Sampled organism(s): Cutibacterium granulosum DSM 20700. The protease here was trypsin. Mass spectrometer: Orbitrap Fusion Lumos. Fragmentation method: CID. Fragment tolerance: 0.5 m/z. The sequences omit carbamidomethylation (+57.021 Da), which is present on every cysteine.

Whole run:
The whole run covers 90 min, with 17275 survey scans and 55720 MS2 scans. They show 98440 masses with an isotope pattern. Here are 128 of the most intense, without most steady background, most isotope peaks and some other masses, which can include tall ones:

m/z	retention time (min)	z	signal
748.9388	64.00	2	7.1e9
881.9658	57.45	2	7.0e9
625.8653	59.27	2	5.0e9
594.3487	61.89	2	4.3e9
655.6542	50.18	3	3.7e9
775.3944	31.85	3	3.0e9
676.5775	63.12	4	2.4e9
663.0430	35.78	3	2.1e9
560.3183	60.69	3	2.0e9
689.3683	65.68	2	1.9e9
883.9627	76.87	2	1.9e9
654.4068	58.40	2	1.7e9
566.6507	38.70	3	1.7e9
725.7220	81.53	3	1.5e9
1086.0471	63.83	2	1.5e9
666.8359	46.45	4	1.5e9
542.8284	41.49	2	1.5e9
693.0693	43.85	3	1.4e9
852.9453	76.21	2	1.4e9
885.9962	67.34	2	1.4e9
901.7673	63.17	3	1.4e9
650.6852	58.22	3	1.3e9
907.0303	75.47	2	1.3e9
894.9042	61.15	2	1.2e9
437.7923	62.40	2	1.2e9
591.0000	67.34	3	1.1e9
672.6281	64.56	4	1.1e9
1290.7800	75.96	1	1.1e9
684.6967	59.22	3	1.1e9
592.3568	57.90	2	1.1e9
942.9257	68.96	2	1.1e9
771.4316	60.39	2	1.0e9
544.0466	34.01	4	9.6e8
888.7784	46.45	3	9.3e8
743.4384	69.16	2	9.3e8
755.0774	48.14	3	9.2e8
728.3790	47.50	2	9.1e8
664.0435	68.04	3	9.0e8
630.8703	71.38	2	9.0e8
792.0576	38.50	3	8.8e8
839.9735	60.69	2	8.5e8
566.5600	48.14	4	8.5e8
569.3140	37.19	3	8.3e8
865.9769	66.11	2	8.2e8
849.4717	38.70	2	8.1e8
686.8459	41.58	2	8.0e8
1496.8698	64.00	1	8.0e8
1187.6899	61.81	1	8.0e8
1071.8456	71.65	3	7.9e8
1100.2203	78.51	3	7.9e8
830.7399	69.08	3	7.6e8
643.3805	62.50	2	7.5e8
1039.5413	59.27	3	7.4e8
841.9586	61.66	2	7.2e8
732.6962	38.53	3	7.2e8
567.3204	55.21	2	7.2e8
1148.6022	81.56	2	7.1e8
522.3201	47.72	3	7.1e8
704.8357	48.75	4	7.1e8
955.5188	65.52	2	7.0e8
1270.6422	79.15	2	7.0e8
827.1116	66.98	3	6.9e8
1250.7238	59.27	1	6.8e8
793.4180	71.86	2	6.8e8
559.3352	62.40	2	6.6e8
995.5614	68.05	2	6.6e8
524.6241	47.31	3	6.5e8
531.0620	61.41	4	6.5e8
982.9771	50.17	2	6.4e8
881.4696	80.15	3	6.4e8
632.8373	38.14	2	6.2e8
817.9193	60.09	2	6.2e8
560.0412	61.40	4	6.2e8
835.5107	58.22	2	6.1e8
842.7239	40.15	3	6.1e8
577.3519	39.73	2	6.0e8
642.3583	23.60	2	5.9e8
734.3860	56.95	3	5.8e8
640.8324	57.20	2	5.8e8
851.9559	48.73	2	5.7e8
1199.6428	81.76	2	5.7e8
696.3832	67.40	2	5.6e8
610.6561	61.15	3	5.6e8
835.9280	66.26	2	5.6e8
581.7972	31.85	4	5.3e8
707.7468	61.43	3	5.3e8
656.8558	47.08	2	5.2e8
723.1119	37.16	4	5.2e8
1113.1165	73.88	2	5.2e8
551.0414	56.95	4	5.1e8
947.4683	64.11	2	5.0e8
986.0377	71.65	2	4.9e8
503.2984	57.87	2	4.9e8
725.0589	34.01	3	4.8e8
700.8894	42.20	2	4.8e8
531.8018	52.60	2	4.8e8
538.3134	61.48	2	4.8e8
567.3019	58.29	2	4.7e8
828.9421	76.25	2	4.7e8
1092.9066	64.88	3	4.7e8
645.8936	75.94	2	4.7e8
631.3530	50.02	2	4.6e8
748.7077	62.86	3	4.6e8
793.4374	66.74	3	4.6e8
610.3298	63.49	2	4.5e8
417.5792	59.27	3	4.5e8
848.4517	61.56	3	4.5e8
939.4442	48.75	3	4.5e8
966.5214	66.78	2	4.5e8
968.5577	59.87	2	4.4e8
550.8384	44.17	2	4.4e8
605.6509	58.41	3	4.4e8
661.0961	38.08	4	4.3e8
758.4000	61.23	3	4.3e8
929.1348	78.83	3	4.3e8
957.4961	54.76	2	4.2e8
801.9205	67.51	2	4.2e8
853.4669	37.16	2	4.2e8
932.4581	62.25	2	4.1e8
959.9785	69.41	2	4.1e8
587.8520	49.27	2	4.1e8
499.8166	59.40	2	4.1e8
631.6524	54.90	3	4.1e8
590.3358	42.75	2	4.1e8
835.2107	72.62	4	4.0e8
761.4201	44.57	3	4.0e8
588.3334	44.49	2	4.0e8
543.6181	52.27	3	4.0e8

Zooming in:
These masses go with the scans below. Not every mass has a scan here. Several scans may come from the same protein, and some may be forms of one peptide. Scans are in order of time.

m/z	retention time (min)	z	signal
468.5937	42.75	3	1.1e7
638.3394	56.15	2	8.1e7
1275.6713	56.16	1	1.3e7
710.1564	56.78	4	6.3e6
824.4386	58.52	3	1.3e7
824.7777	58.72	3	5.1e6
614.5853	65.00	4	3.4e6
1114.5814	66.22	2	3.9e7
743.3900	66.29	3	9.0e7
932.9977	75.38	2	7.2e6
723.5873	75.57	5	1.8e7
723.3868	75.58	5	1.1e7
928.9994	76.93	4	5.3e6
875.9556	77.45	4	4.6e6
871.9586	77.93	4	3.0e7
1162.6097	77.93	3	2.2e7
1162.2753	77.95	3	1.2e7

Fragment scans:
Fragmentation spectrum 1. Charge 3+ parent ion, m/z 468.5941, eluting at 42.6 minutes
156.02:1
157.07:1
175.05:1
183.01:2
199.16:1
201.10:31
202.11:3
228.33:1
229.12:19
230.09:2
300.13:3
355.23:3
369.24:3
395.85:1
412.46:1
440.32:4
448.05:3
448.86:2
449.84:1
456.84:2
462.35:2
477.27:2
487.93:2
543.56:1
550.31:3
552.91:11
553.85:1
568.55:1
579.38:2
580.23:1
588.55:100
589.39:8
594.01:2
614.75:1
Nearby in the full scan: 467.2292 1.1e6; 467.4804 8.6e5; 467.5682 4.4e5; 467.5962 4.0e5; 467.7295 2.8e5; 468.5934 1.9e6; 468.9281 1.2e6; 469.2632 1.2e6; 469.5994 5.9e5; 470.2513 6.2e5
Likeliest peptide: DIASQVSVPGFRK
Certainty: 0.90
From: Trigger factor (tig, U1FFQ4)
Assignments: y10++ = 552.91; y11++ = 588.55; b2 = 229.12; b3 = 300.13; y11-H2O++ = 579.38; b9-H2O++ = 440.32; a2 = 201.10

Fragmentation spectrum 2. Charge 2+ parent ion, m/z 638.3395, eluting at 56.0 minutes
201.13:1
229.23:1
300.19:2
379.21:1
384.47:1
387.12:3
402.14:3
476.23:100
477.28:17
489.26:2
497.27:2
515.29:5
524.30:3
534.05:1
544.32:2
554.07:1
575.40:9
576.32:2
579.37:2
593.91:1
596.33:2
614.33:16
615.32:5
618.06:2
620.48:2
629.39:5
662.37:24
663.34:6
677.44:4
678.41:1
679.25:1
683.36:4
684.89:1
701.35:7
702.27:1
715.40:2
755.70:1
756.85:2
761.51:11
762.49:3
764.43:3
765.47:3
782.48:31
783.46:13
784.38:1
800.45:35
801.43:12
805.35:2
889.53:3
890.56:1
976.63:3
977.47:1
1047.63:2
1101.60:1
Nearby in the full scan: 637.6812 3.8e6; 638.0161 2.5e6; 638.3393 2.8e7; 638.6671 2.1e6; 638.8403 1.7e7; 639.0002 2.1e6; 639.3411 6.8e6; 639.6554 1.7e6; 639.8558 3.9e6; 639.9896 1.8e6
Likeliest peptide: DIASQVSVPGFR
Certainty: 0.99
From: Trigger factor (tig, U1FFQ4)
Assignments: y3 = 379.21; y4 = 476.23; y5 = 575.40; y6 = 662.37; y7 = 761.51; y8 = 889.53; y9 = 976.63; y10 = 1047.63; y10++ = 524.30; b3 = 300.19; b4 = 387.12; b5 = 515.29; b6 = 614.33; b7 = 701.35; b8 = 800.45; b11 = 1101.60; b7-H2O = 683.36; b8-H2O = 782.48; parent-H2O++ = 629.39; y4 isotope = 477.28; y5 isotope = 576.32; b6 isotope = 615.32; y6 isotope = 663.34; b7 isotope = 702.27; y7 isotope = 762.49; b8 isotope = 801.43; y8 isotope = 890.56; y9 isotope = 977.47

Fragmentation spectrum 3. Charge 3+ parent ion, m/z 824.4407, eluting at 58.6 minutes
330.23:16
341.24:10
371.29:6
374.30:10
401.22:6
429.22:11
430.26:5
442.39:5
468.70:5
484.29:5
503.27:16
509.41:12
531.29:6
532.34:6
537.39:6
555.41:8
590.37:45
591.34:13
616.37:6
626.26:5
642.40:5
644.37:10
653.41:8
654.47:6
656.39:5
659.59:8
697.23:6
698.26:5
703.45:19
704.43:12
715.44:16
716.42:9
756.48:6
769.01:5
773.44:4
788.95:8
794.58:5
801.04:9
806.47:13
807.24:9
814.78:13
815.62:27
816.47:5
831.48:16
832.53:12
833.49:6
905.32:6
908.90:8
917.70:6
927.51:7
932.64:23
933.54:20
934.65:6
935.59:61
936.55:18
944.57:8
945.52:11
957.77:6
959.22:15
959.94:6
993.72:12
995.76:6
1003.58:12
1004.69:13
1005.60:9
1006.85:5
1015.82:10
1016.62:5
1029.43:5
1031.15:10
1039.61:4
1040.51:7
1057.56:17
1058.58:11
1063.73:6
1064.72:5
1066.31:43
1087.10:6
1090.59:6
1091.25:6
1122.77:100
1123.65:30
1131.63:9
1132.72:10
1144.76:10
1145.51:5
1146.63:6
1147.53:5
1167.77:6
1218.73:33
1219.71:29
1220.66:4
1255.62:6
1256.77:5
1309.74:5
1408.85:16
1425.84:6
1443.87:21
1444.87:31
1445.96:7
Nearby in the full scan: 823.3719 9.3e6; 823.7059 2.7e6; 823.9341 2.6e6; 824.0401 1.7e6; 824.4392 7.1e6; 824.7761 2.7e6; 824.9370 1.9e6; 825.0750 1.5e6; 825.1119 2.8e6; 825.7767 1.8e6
Likeliest peptide: VKLTITM[+15.9949]TFDELKPTLDQAYK
Certainty: 0.90
From: Trigger factor (tig, U1FFQ4)
Assignments: y4 = 509.41; y8 = 935.59; y9 = 1063.73; y11++ = 653.41; y15++ = 908.90; y16++ = 959.22; y17++ = 1015.82; y18++ = 1066.31; y19++ = 1122.77; b3 = 341.24; b4 = 442.39; b5 = 555.41; b6 = 656.39; b12 = 1408.85; b13++ = 769.01; y11-H2O++ = 644.37; b5-H2O = 537.39; y8 isotope = 936.55

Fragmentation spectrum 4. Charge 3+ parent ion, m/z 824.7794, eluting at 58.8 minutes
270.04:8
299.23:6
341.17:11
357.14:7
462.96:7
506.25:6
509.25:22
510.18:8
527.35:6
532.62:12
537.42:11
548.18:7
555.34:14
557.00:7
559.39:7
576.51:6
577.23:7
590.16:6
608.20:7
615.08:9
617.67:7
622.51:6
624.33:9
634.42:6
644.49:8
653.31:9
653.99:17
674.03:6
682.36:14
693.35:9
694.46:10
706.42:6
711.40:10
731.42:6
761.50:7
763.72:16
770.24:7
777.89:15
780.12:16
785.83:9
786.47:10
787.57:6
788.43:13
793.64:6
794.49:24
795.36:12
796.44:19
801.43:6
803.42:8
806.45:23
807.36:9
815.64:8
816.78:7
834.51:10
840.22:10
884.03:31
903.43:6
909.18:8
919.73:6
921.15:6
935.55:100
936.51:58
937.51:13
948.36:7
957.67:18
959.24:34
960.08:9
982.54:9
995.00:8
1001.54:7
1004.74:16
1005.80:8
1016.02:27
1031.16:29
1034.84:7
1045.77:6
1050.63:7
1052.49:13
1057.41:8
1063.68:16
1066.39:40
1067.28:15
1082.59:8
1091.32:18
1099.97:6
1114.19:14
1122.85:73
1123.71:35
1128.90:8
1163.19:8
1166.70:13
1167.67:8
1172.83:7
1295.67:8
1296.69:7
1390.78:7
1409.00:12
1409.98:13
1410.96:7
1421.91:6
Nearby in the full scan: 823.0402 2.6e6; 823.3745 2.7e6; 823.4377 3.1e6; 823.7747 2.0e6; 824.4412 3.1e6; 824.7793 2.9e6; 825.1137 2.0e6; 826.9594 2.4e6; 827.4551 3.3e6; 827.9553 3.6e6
Likeliest peptide: VKLTITM[+15.9949]TFDELKPTLDQAYK with an M+1 precursor
Certainty: 0.98
From: Trigger factor (tig, U1FFQ4)
Assignments: y4 = 509.25; y5 = 624.33; y8 = 935.55; y9 = 1063.68; y11++ = 653.31; y16++ = 959.24; y18++ = 1066.39; y19++ = 1122.85; b3 = 341.17; b5 = 555.34; b7 = 803.42; b10 = 1166.70; b11 = 1295.67; b20++ = 1163.19; b5-H2O = 537.42; b7-NH3 = 786.47; b12-H2O = 1390.78; y4 isotope = 510.18; b7-NH3 isotope = 787.57; y8 isotope = 936.51; b10 isotope = 1167.67; b11 isotope = 1296.69

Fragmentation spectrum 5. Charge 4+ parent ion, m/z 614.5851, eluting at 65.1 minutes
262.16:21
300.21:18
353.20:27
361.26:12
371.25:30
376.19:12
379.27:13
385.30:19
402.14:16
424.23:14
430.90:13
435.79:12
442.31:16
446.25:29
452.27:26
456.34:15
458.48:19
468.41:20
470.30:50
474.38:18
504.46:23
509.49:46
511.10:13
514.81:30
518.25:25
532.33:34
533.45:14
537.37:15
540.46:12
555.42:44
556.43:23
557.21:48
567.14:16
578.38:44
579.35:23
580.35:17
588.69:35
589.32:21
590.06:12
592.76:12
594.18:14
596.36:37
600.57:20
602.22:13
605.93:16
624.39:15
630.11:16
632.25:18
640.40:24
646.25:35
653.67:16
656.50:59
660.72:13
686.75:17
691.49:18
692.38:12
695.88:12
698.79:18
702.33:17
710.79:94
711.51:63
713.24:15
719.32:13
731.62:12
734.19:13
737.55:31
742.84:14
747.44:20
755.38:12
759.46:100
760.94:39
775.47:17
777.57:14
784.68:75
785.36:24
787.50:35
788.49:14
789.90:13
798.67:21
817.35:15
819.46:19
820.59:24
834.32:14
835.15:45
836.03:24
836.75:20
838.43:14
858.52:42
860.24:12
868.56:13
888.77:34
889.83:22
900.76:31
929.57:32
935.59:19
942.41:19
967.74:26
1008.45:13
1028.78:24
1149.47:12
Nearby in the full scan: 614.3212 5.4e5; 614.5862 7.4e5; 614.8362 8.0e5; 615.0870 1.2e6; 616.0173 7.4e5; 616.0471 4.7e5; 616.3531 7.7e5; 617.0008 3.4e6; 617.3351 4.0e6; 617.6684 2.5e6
Against scan 3, the neutral mass is about 15.99 Da lighter. Recurring here: scan 3's b4, b5, b6, y4, y8 and y11++. Moved by the same mass, divided by the ion's charge: scan 3's b13++ to 760.94, y15++ to 900.76.
Likeliest peptide: VKLTITMTFDELKPTLDQAYK
Certainty: 0.99
From: Trigger factor (tig, U1FFQ4)
Assignments: y4 = 509.49; y5 = 624.39; y6 = 737.55; y7 = 838.43; y8 = 935.59; y10++ = 588.69; y11++ = 653.67; y12++ = 710.79; y13++ = 784.68; y14++ = 835.15; y14+++ = 557.21; y15++ = 900.76; b4 = 442.31; b5 = 555.42; b6 = 656.50; b7 = 787.50; b8 = 888.77; b11++ = 640.40; b13++ = 760.94; b15++ = 860.24; b7 isotope = 788.49; b8 isotope = 889.83

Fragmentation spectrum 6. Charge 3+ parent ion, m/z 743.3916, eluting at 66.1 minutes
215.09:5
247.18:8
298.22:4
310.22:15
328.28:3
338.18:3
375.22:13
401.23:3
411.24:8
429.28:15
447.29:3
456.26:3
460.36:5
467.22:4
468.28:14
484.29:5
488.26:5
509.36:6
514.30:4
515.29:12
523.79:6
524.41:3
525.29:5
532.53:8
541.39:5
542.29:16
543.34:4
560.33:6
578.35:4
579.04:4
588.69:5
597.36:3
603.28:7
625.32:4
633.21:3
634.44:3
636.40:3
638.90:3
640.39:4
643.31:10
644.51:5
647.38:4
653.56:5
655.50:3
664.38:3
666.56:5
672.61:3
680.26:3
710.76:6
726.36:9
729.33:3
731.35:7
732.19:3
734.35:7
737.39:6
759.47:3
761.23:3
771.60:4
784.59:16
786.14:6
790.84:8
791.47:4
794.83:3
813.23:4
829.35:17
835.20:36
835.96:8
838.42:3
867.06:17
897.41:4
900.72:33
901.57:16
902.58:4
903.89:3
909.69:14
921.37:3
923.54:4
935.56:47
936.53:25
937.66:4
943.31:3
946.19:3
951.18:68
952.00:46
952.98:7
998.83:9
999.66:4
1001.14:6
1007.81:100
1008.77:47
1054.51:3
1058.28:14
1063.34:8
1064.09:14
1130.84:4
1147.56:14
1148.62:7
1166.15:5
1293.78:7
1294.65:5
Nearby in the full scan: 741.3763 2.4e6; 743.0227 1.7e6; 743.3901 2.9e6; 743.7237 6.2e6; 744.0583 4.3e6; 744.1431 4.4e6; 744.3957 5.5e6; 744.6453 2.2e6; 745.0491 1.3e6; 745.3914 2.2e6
Compared with scan 5, the neutral mass is about 227.16 Da lighter. Recurring here: scan 5's y4, y7, y8, y11++, y13++, y14++ and y15++. Moved by the same mass, divided by the ion's charge: scan 5's b4 to 215.09 (b2 here), b5 to 328.28 (b3 here), b6 to 429.28 (b4 here), b7 to 560.33 (b5 here), b13++ to 647.38 (b11++ here).
Likeliest peptide: LTITMTFDELKPTLDQAYK
Certainty: 0.99
From: Trigger factor (tig, U1FFQ4)
Assignments: y2 = 310.22; y4 = 509.36; y7 = 838.42; y8 = 935.56; y9++ = 532.53; y11++ = 653.56; y13++ = 784.59; y14++ = 835.20; y15++ = 900.72; y16++ = 951.18; y17++ = 1007.81; y18++ = 1058.28; b2 = 215.09; b3 = 328.28; b4 = 429.28; b5 = 560.33; b8 = 923.54; b11 = 1293.78; b11++ = 647.38; y17-H2O++ = 998.83; b4-H2O = 411.24; b5-H2O = 542.29; b6-H2O = 643.31; b10-H2O = 1147.56; y8++ or y12-H2O+++ = 468.28; b5-H2O isotope = 543.34; b6-H2O isotope = 644.51; y8 isotope = 936.53; b10-H2O isotope = 1148.62; b11 isotope = 1294.65

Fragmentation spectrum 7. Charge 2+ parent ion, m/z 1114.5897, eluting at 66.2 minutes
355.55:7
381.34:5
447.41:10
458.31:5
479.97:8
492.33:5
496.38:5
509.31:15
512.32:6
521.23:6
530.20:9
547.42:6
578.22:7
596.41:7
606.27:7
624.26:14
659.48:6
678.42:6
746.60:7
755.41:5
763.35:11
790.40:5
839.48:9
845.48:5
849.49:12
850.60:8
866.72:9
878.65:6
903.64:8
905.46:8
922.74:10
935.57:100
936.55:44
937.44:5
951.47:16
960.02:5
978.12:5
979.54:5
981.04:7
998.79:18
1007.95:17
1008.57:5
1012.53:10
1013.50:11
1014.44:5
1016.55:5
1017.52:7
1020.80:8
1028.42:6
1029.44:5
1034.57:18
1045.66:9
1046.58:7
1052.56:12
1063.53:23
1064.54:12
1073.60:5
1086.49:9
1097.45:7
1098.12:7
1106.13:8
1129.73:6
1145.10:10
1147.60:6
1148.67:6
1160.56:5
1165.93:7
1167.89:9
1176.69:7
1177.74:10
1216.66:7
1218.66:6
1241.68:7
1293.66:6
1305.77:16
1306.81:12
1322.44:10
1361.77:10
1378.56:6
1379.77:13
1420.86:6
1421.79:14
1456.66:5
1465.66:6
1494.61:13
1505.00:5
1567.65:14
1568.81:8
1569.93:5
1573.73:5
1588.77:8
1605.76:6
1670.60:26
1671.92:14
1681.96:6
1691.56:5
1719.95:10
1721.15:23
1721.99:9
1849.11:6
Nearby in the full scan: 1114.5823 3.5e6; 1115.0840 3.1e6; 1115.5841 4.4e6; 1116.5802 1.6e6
Same neutral mass as scan 6, at another charge and at about the same time. The peaks in common include scan 6's b11, y4 and y8.
Likeliest peptide: LTITMTFDELKPTLDQAYK
Certainty: 0.90
From: Trigger factor (tig, U1FFQ4)
Assignments: y3 = 381.34; y4 = 509.31; y5 = 624.26; y8 = 935.57; y9 = 1063.53; y10 = 1176.69; y11 = 1305.77; y12 = 1420.86; b9 = 1052.56; b11 = 1293.66; b15 = 1719.95; y4-NH3 = 492.33; y5-H2O = 606.27; y9-H2O = 1045.66; y17-H2O++ = 998.79; b7-H2O = 790.40; b8-H2O = 905.46; b9-H2O = 1034.57; b10-H2O = 1147.60; y8 isotope = 936.55; y9 isotope = 1064.54; b10-H2O isotope = 1148.67; y11 isotope = 1306.81

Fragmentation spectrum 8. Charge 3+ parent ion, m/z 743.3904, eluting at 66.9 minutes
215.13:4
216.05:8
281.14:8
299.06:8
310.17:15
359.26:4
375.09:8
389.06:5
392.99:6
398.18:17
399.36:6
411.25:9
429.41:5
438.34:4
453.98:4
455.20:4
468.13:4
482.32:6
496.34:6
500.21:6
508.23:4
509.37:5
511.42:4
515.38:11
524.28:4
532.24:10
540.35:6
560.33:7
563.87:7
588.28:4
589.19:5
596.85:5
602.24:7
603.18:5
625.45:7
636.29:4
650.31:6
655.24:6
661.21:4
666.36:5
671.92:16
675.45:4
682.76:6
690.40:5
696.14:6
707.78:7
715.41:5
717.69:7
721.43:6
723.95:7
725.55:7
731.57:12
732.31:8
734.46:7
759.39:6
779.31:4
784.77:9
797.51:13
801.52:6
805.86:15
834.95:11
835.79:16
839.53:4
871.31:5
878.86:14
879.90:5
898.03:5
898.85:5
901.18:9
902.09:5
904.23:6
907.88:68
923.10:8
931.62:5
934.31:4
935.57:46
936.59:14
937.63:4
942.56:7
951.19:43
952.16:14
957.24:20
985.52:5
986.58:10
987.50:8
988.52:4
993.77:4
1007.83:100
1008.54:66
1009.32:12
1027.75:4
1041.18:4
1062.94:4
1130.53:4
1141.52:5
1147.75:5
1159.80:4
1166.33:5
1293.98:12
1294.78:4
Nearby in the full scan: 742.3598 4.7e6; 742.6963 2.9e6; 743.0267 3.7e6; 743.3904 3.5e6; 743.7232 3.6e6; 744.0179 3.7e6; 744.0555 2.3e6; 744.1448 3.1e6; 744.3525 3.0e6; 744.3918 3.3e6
Same precursor as scan 6. Shared peaks include scan 6's b11, y2, y4, y8, y13++, y14++, y16++ and y17++.
Likeliest peptide: LTITMTFDELKPTLDQAYK
Certainty: 0.99
From: Trigger factor (tig, U1FFQ4)
Assignments: y2 = 310.17; y4 = 509.37; y8 = 935.57; y13++ = 784.77; y14++ = 834.95; y16++ = 951.19; y17++ = 1007.83; b2 = 215.13; b4 = 429.41; b5 = 560.33; b11 = 1293.98; b4-H2O = 411.25; y9++ or a5 = 532.24; y8 isotope = 936.59

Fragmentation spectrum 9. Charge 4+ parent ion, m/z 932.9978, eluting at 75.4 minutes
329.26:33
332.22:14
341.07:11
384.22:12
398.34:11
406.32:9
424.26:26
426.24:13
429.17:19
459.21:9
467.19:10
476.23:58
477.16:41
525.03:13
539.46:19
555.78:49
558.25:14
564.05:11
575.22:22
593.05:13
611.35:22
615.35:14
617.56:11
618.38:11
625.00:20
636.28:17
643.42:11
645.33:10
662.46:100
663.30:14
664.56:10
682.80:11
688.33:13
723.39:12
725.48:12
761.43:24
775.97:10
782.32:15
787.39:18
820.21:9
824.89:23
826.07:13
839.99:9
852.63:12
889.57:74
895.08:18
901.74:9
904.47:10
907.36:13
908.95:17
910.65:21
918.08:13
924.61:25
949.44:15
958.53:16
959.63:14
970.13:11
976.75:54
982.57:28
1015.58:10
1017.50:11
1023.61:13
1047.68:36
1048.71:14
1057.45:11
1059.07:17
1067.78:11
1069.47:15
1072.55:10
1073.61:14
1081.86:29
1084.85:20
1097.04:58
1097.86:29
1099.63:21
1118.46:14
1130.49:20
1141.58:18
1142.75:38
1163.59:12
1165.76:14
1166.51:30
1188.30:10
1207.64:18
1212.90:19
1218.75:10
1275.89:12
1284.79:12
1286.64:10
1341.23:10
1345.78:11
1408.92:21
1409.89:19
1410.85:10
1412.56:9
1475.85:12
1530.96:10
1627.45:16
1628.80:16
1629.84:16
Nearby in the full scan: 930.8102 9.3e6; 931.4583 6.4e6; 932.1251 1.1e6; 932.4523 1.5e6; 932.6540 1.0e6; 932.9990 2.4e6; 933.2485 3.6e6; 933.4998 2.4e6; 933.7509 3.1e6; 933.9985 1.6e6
Likeliest peptide: VKLTITM[+15.9949]TFDELKPTLDQAYKDIASQVSVPGFR with an M+1 precursor
Certainty: 0.90
Competing matches: VKLTITM[+15.9949]TFDELKPTLDQ[+0.9840]AYKDIASQVSVPGFR (0.05)
From: Trigger factor (tig, U1FFQ4)
Assignments (best match): y4 = 476.23; y6 = 662.46; y7 = 761.43; y8 = 889.57; y9 = 976.75; y10 = 1047.68; y20++ = 1097.04; b8 = 904.47; b10 = 1166.51; b12 = 1408.92; b16++ = 924.61; b19++ = 1081.86; b22++ = 1284.79; b23++ = 1341.23; y11-H2O = 1142.75; y12 or b22-H2O++ = 1275.89; y6 isotope = 663.30; y10 isotope = 1048.71; b12 isotope = 1409.89

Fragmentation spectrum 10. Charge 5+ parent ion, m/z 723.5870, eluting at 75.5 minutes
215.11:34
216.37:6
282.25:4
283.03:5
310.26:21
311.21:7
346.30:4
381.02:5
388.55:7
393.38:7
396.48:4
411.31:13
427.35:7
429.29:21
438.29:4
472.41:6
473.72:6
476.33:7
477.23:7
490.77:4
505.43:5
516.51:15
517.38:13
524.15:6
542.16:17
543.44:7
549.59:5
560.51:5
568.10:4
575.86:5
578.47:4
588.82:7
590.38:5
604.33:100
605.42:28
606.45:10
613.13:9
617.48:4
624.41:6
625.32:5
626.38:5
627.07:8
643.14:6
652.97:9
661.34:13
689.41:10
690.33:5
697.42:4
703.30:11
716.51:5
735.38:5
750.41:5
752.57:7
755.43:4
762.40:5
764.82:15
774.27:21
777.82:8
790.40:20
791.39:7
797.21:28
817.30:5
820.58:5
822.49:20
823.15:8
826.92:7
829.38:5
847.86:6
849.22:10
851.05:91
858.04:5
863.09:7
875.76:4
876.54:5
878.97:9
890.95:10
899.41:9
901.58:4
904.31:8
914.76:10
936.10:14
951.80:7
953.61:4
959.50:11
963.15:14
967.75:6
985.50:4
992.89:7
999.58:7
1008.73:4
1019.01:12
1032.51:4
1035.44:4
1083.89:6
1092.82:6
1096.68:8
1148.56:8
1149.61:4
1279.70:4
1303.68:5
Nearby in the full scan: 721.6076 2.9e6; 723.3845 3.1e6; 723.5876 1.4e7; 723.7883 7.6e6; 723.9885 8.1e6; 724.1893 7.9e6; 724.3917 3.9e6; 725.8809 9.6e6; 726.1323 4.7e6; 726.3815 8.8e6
Likeliest peptide: LTITMTFDELKPTLDQAYKDIASQVSVPGFRK with an M+1 precursor
Certainty: 0.85
From: Trigger factor (tig, U1FFQ4)
Assignments: y5 = 604.33; y6 = 703.30; y7 = 790.40; y21+++ = 774.27; b2 = 215.11; b4 = 429.29; b6 = 661.34; y9-H2O = 999.58; b3-H2O = 310.26; b4-H2O = 411.31; b10-NH3 = 1148.56; y25+++ or b25-H2O+++ = 936.10; y5 isotope = 605.42; y7 isotope = 791.39; b10-NH3 isotope = 1149.61

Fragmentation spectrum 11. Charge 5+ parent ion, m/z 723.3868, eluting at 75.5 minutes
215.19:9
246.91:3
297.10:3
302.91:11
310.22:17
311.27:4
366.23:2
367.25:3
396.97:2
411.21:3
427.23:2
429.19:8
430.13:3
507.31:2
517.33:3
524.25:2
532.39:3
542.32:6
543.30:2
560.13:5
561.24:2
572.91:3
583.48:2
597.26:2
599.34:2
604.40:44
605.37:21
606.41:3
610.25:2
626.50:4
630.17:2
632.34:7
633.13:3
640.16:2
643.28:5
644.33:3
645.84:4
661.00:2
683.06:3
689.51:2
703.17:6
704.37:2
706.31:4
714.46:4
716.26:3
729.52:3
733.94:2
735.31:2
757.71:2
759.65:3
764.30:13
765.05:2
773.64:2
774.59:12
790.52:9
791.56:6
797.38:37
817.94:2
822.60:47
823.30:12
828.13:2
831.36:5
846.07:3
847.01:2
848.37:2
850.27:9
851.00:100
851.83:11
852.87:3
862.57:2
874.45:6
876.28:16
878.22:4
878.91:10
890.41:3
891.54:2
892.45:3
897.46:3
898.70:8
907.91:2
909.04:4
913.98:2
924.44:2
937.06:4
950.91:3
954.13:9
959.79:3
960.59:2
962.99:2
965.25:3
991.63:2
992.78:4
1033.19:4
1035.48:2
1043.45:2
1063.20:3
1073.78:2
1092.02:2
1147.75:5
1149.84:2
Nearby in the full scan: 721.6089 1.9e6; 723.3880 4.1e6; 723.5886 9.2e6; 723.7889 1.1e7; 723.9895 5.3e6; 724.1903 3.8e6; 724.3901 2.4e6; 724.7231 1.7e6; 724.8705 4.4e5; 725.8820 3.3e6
Likeliest peptide: LTITMTFDELKPTLDQAYKDIASQVSVPGFRK
Certainty: 0.99
From: Trigger factor (tig, U1FFQ4)
Assignments: y4 = 507.31; y5 = 604.40; y7 = 790.52; b2 = 215.19; b4 = 429.19; b3-H2O = 310.22; y5++ or y2 = 302.91; b4 isotope = 430.13; y5 isotope = 605.37; y7 isotope = 791.56

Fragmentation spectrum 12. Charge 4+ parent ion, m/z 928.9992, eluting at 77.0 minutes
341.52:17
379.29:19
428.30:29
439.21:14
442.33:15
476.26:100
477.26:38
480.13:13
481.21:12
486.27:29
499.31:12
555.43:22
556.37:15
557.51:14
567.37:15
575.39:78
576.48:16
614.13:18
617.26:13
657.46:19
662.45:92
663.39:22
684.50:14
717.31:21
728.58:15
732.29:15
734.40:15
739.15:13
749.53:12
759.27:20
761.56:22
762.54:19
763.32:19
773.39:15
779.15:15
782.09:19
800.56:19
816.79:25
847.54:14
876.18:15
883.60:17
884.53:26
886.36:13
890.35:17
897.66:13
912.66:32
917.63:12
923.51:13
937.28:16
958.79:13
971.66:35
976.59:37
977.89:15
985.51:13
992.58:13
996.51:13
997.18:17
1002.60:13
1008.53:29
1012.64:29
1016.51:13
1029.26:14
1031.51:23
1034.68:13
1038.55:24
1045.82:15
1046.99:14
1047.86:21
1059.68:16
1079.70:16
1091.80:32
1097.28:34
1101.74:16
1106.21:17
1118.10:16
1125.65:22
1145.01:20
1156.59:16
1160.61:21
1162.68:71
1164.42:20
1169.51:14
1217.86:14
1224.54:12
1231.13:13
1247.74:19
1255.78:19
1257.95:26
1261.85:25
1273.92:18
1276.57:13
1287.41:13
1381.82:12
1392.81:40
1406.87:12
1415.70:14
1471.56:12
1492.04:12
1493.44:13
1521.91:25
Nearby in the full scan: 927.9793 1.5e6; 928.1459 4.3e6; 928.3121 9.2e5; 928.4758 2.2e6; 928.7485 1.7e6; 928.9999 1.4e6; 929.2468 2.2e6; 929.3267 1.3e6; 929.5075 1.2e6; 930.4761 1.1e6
Likeliest peptide: VKLTITMTFDELKPTLDQAYKDIASQVSVPGFR with an M+1 precursor
Certainty: 0.95
Competing matches: VKLTITMTFDELKPTLDQ[+0.9840]AYKDIASQVSVPGFR (0.05)
From: Trigger factor (tig, U1FFQ4)
Assignments (best match): y3 = 379.29; y4 = 476.26; y5 = 575.39; y6 = 662.45; y7 = 761.56; y9 = 976.59; y16++ = 883.60; y31+++ = 1162.68; b4 = 442.33; b5 = 555.43; b12 = 1392.81; y11 or y21++ = 1160.61; y4 isotope = 477.26; y5 isotope = 576.48; y6 isotope = 663.39

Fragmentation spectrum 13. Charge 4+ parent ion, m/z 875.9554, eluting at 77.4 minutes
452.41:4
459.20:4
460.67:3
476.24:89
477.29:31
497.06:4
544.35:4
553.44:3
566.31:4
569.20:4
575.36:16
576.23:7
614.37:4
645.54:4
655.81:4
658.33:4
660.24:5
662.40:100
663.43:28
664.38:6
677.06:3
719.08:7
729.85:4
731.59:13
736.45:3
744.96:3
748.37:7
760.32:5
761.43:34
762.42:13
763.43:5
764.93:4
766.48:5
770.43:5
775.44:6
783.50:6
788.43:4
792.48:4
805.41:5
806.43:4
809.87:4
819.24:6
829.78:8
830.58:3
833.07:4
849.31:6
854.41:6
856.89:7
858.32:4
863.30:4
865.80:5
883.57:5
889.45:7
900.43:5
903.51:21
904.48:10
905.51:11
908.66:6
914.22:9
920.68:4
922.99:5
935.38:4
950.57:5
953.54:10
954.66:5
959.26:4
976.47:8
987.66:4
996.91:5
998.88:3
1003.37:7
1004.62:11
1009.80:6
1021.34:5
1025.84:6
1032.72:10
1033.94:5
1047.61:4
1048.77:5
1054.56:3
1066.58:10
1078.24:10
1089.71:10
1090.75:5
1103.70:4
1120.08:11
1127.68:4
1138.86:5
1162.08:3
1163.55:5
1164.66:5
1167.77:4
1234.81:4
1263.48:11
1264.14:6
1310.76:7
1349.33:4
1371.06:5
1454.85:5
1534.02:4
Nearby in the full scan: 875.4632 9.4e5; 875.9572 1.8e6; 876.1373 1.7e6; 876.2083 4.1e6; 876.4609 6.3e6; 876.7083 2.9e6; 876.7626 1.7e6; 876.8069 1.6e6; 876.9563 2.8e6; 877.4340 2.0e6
Against scan 2, the neutral mass is about 2225.13 Da heavier. Recurring here: that scan's y4, y5, y6, y7, y8 and y10.
Likeliest peptide: LTITM[+15.9949]TFDELKPTLDQAYKDIASQVSVPGFR
Certainty: 0.90
From: Trigger factor (tig, U1FFQ4)
Assignments: y4 = 476.24; y5 = 575.36; y6 = 662.40; y7 = 761.43; y8 = 889.45; y10 = 1047.61; y16++ = 883.57; y20+++ = 731.59; b22++ = 1263.48; b24+++ = 914.22; y4-NH3 = 459.20; b10-H2O = 1163.55; y4 isotope = 477.29; y6 isotope = 663.43; y7 isotope = 762.42

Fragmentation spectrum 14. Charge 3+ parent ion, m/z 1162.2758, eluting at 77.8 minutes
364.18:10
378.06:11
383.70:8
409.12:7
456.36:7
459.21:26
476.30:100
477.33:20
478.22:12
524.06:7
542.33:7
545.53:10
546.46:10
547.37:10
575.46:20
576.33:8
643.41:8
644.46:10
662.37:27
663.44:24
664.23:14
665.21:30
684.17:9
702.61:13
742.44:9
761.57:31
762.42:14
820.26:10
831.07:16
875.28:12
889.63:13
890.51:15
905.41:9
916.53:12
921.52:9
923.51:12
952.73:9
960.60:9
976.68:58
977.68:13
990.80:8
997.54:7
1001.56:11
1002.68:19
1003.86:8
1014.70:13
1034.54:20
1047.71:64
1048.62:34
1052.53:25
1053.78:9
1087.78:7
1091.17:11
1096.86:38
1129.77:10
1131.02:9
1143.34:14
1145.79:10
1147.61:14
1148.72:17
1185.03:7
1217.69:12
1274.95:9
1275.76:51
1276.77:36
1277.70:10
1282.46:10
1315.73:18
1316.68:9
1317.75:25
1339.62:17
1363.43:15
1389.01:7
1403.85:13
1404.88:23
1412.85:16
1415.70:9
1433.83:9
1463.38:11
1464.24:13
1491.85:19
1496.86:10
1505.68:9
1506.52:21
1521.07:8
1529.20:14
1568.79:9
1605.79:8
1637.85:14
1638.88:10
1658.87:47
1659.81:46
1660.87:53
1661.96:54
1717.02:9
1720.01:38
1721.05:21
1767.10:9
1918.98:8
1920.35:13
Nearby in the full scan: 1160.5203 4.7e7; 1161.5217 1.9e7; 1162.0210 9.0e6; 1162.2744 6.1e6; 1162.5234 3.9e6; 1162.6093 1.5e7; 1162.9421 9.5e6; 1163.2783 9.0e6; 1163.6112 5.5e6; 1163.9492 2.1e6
Relative to scan 13, this peptide measures about 15.99 Da lighter. Recurring here: scan 13's y4, y5, y6, y7, y8 and y10.
Likeliest peptide: LTITMTFDELKPTLDQAYKDIASQVSVPGFR
Certainty: 0.99
From: Trigger factor (tig, U1FFQ4)
Assignments: y4 = 476.30; y5 = 575.46; y6 = 662.37; y7 = 761.57; y8 = 889.63; y9 = 976.68; y10 = 1047.71; y12 = 1275.76; y13 = 1403.85; y13++ = 702.61; y15 = 1637.85; y18++ = 997.54; y20++ = 1096.86; y24++ = 1339.62; y26++ = 1463.38; y27++ = 1529.20; y29+++ = 1091.17; b8 = 923.51; b9 = 1052.53; b13 = 1491.85; b15 = 1720.01; b17 = 1918.98; b27++ = 1505.68; y20-H2O++ = 1087.78; b5-H2O = 542.33; b6-H2O = 643.41; b9-H2O = 1034.54; b10-H2O = 1147.61; y6-H2O or b6-NH3 = 644.46; y4 isotope = 477.33; y5 isotope = 576.33; y7 isotope = 762.42; y9 isotope = 977.68; y10 isotope = 1048.62; y12 isotope = 1276.77; y15 isotope = 1638.88; b15 isotope = 1721.05

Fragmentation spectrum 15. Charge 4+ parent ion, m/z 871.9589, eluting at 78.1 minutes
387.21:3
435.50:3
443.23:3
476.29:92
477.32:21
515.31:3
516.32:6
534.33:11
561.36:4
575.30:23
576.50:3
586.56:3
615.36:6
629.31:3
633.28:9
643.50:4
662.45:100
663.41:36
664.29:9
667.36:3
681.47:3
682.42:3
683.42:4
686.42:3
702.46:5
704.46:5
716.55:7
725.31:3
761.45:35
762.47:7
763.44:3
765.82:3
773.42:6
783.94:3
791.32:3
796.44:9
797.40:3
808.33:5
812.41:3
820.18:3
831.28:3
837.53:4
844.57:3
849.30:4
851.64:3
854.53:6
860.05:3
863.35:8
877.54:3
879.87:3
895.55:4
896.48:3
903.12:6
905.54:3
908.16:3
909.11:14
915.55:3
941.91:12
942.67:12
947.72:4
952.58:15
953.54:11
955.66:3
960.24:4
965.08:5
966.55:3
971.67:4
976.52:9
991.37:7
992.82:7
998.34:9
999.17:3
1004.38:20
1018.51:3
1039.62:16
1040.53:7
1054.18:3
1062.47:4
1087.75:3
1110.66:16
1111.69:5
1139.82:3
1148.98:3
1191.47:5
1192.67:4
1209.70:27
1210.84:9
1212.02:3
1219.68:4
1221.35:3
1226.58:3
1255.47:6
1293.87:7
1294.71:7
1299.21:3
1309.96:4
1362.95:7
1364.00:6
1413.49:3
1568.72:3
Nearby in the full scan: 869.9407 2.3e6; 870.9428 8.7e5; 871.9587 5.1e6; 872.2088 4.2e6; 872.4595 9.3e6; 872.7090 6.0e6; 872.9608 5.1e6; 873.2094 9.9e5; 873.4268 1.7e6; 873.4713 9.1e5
The same neutral mass as scan 14, at another charge and at about the same time. Shared peaks include that scan's y4, y5, y6, y7 and y9.
Likeliest peptide: LTITMTFDELKPTLDQAYKDIASQVSVPGFR
Certainty: 0.90
From: Trigger factor (tig, U1FFQ4)
Assignments: y4 = 476.29; y5 = 575.30; y6 = 662.45; y7 = 761.45; y9 = 976.52; b21++ = 1219.68; b24+++ = 909.11; b25+++ = 941.91; y4 isotope = 477.32; y5 isotope = 576.50; y6 isotope = 663.41; y7 isotope = 762.47

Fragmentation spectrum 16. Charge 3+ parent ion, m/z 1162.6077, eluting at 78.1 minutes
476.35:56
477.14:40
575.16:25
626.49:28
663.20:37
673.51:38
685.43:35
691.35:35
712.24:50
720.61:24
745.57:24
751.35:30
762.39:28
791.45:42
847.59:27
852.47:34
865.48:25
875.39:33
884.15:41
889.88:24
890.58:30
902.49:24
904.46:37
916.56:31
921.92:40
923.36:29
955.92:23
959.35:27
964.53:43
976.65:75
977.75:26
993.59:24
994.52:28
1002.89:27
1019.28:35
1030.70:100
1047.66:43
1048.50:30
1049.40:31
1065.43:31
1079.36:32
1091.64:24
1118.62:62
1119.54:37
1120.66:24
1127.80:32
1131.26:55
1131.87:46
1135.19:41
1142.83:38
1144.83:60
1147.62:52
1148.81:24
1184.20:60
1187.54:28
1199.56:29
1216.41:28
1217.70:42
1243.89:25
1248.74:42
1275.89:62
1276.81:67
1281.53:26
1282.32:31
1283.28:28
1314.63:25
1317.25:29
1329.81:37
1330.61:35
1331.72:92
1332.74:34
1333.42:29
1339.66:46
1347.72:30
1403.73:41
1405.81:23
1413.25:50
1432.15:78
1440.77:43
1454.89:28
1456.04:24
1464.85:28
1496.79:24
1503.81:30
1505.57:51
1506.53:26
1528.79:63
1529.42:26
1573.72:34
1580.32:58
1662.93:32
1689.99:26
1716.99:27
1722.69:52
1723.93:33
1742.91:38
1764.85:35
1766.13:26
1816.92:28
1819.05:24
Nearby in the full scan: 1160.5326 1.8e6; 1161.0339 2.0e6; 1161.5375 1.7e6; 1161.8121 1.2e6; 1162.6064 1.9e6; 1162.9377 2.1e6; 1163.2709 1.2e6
Relative to scan 14, this peptide measures about 1.00 Da heavier. Shared peaks include that scan's y4, y9, y10, y12, y13, y24++, y27++ and y29+++.
Likeliest peptide: LTITMTFDELKPTLDQ[+0.9840]AYKDIASQVSVPGFR
Certainty: 0.70
From: Trigger factor (tig, U1FFQ4), if the peptide is right
Assignments: y4 = 476.35; y9 = 976.65; y10 = 1047.66; y12 = 1275.89; y13 = 1403.73; y16++ = 884.15; y22++ = 1217.70; y23++ = 1282.32; y24++ = 1339.66; y27++ = 1529.42; y29+++ = 1091.64; b8 = 923.36; y26-H2O++ = 1454.89; b27-H2O++ = 1496.79; y9 isotope = 977.75; y10 isotope = 1048.50

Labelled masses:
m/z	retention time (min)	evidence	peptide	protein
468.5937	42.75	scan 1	DIASQVSVPGFRK	tig
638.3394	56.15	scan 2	DIASQVSVPGFR	tig
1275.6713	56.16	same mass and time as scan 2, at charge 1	DIASQVSVPGFR	tig
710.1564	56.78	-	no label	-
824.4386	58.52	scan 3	VKLTITM[+15.9949]TFDELKPTLDQAYK	tig
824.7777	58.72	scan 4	VKLTITM[+15.9949]TFDELKPTLDQAYK with an M+1 precursor	tig
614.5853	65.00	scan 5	VKLTITMTFDELKPTLDQAYK	tig
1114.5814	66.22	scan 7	LTITMTFDELKPTLDQAYK	tig
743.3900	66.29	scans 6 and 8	LTITMTFDELKPTLDQAYK	tig
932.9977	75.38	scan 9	VKLTITM[+15.9949]TFDELKPTLDQAYKDIASQVSVPGFR with an M+1 precursor	tig
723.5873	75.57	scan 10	LTITMTFDELKPTLDQAYKDIASQVSVPGFRK with an M+1 precursor	tig
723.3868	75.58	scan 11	LTITMTFDELKPTLDQAYKDIASQVSVPGFRK	tig
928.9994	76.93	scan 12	VKLTITMTFDELKPTLDQAYKDIASQVSVPGFR with an M+1 precursor	tig
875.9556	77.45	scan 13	LTITM[+15.9949]TFDELKPTLDQAYKDIASQVSVPGFR	tig
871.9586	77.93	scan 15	LTITMTFDELKPTLDQAYKDIASQVSVPGFR	tig
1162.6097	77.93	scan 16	LTITMTFDELKPTLDQ[+0.9840]AYKDIASQVSVPGFR (uncertain)	tig, if the peptide is right
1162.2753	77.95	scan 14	LTITMTFDELKPTLDQAYKDIASQVSVPGFR	tig

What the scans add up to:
- Scans 1, 2, 3, 4, 5, 6, 7, 8, 9, 10, 11, 12, 13, 14 and 15: 7 peptides of Trigger factor (tig, U1FFQ4). These scans cover residues 13-46 of its 520 residues. Scan 16 may belong here too.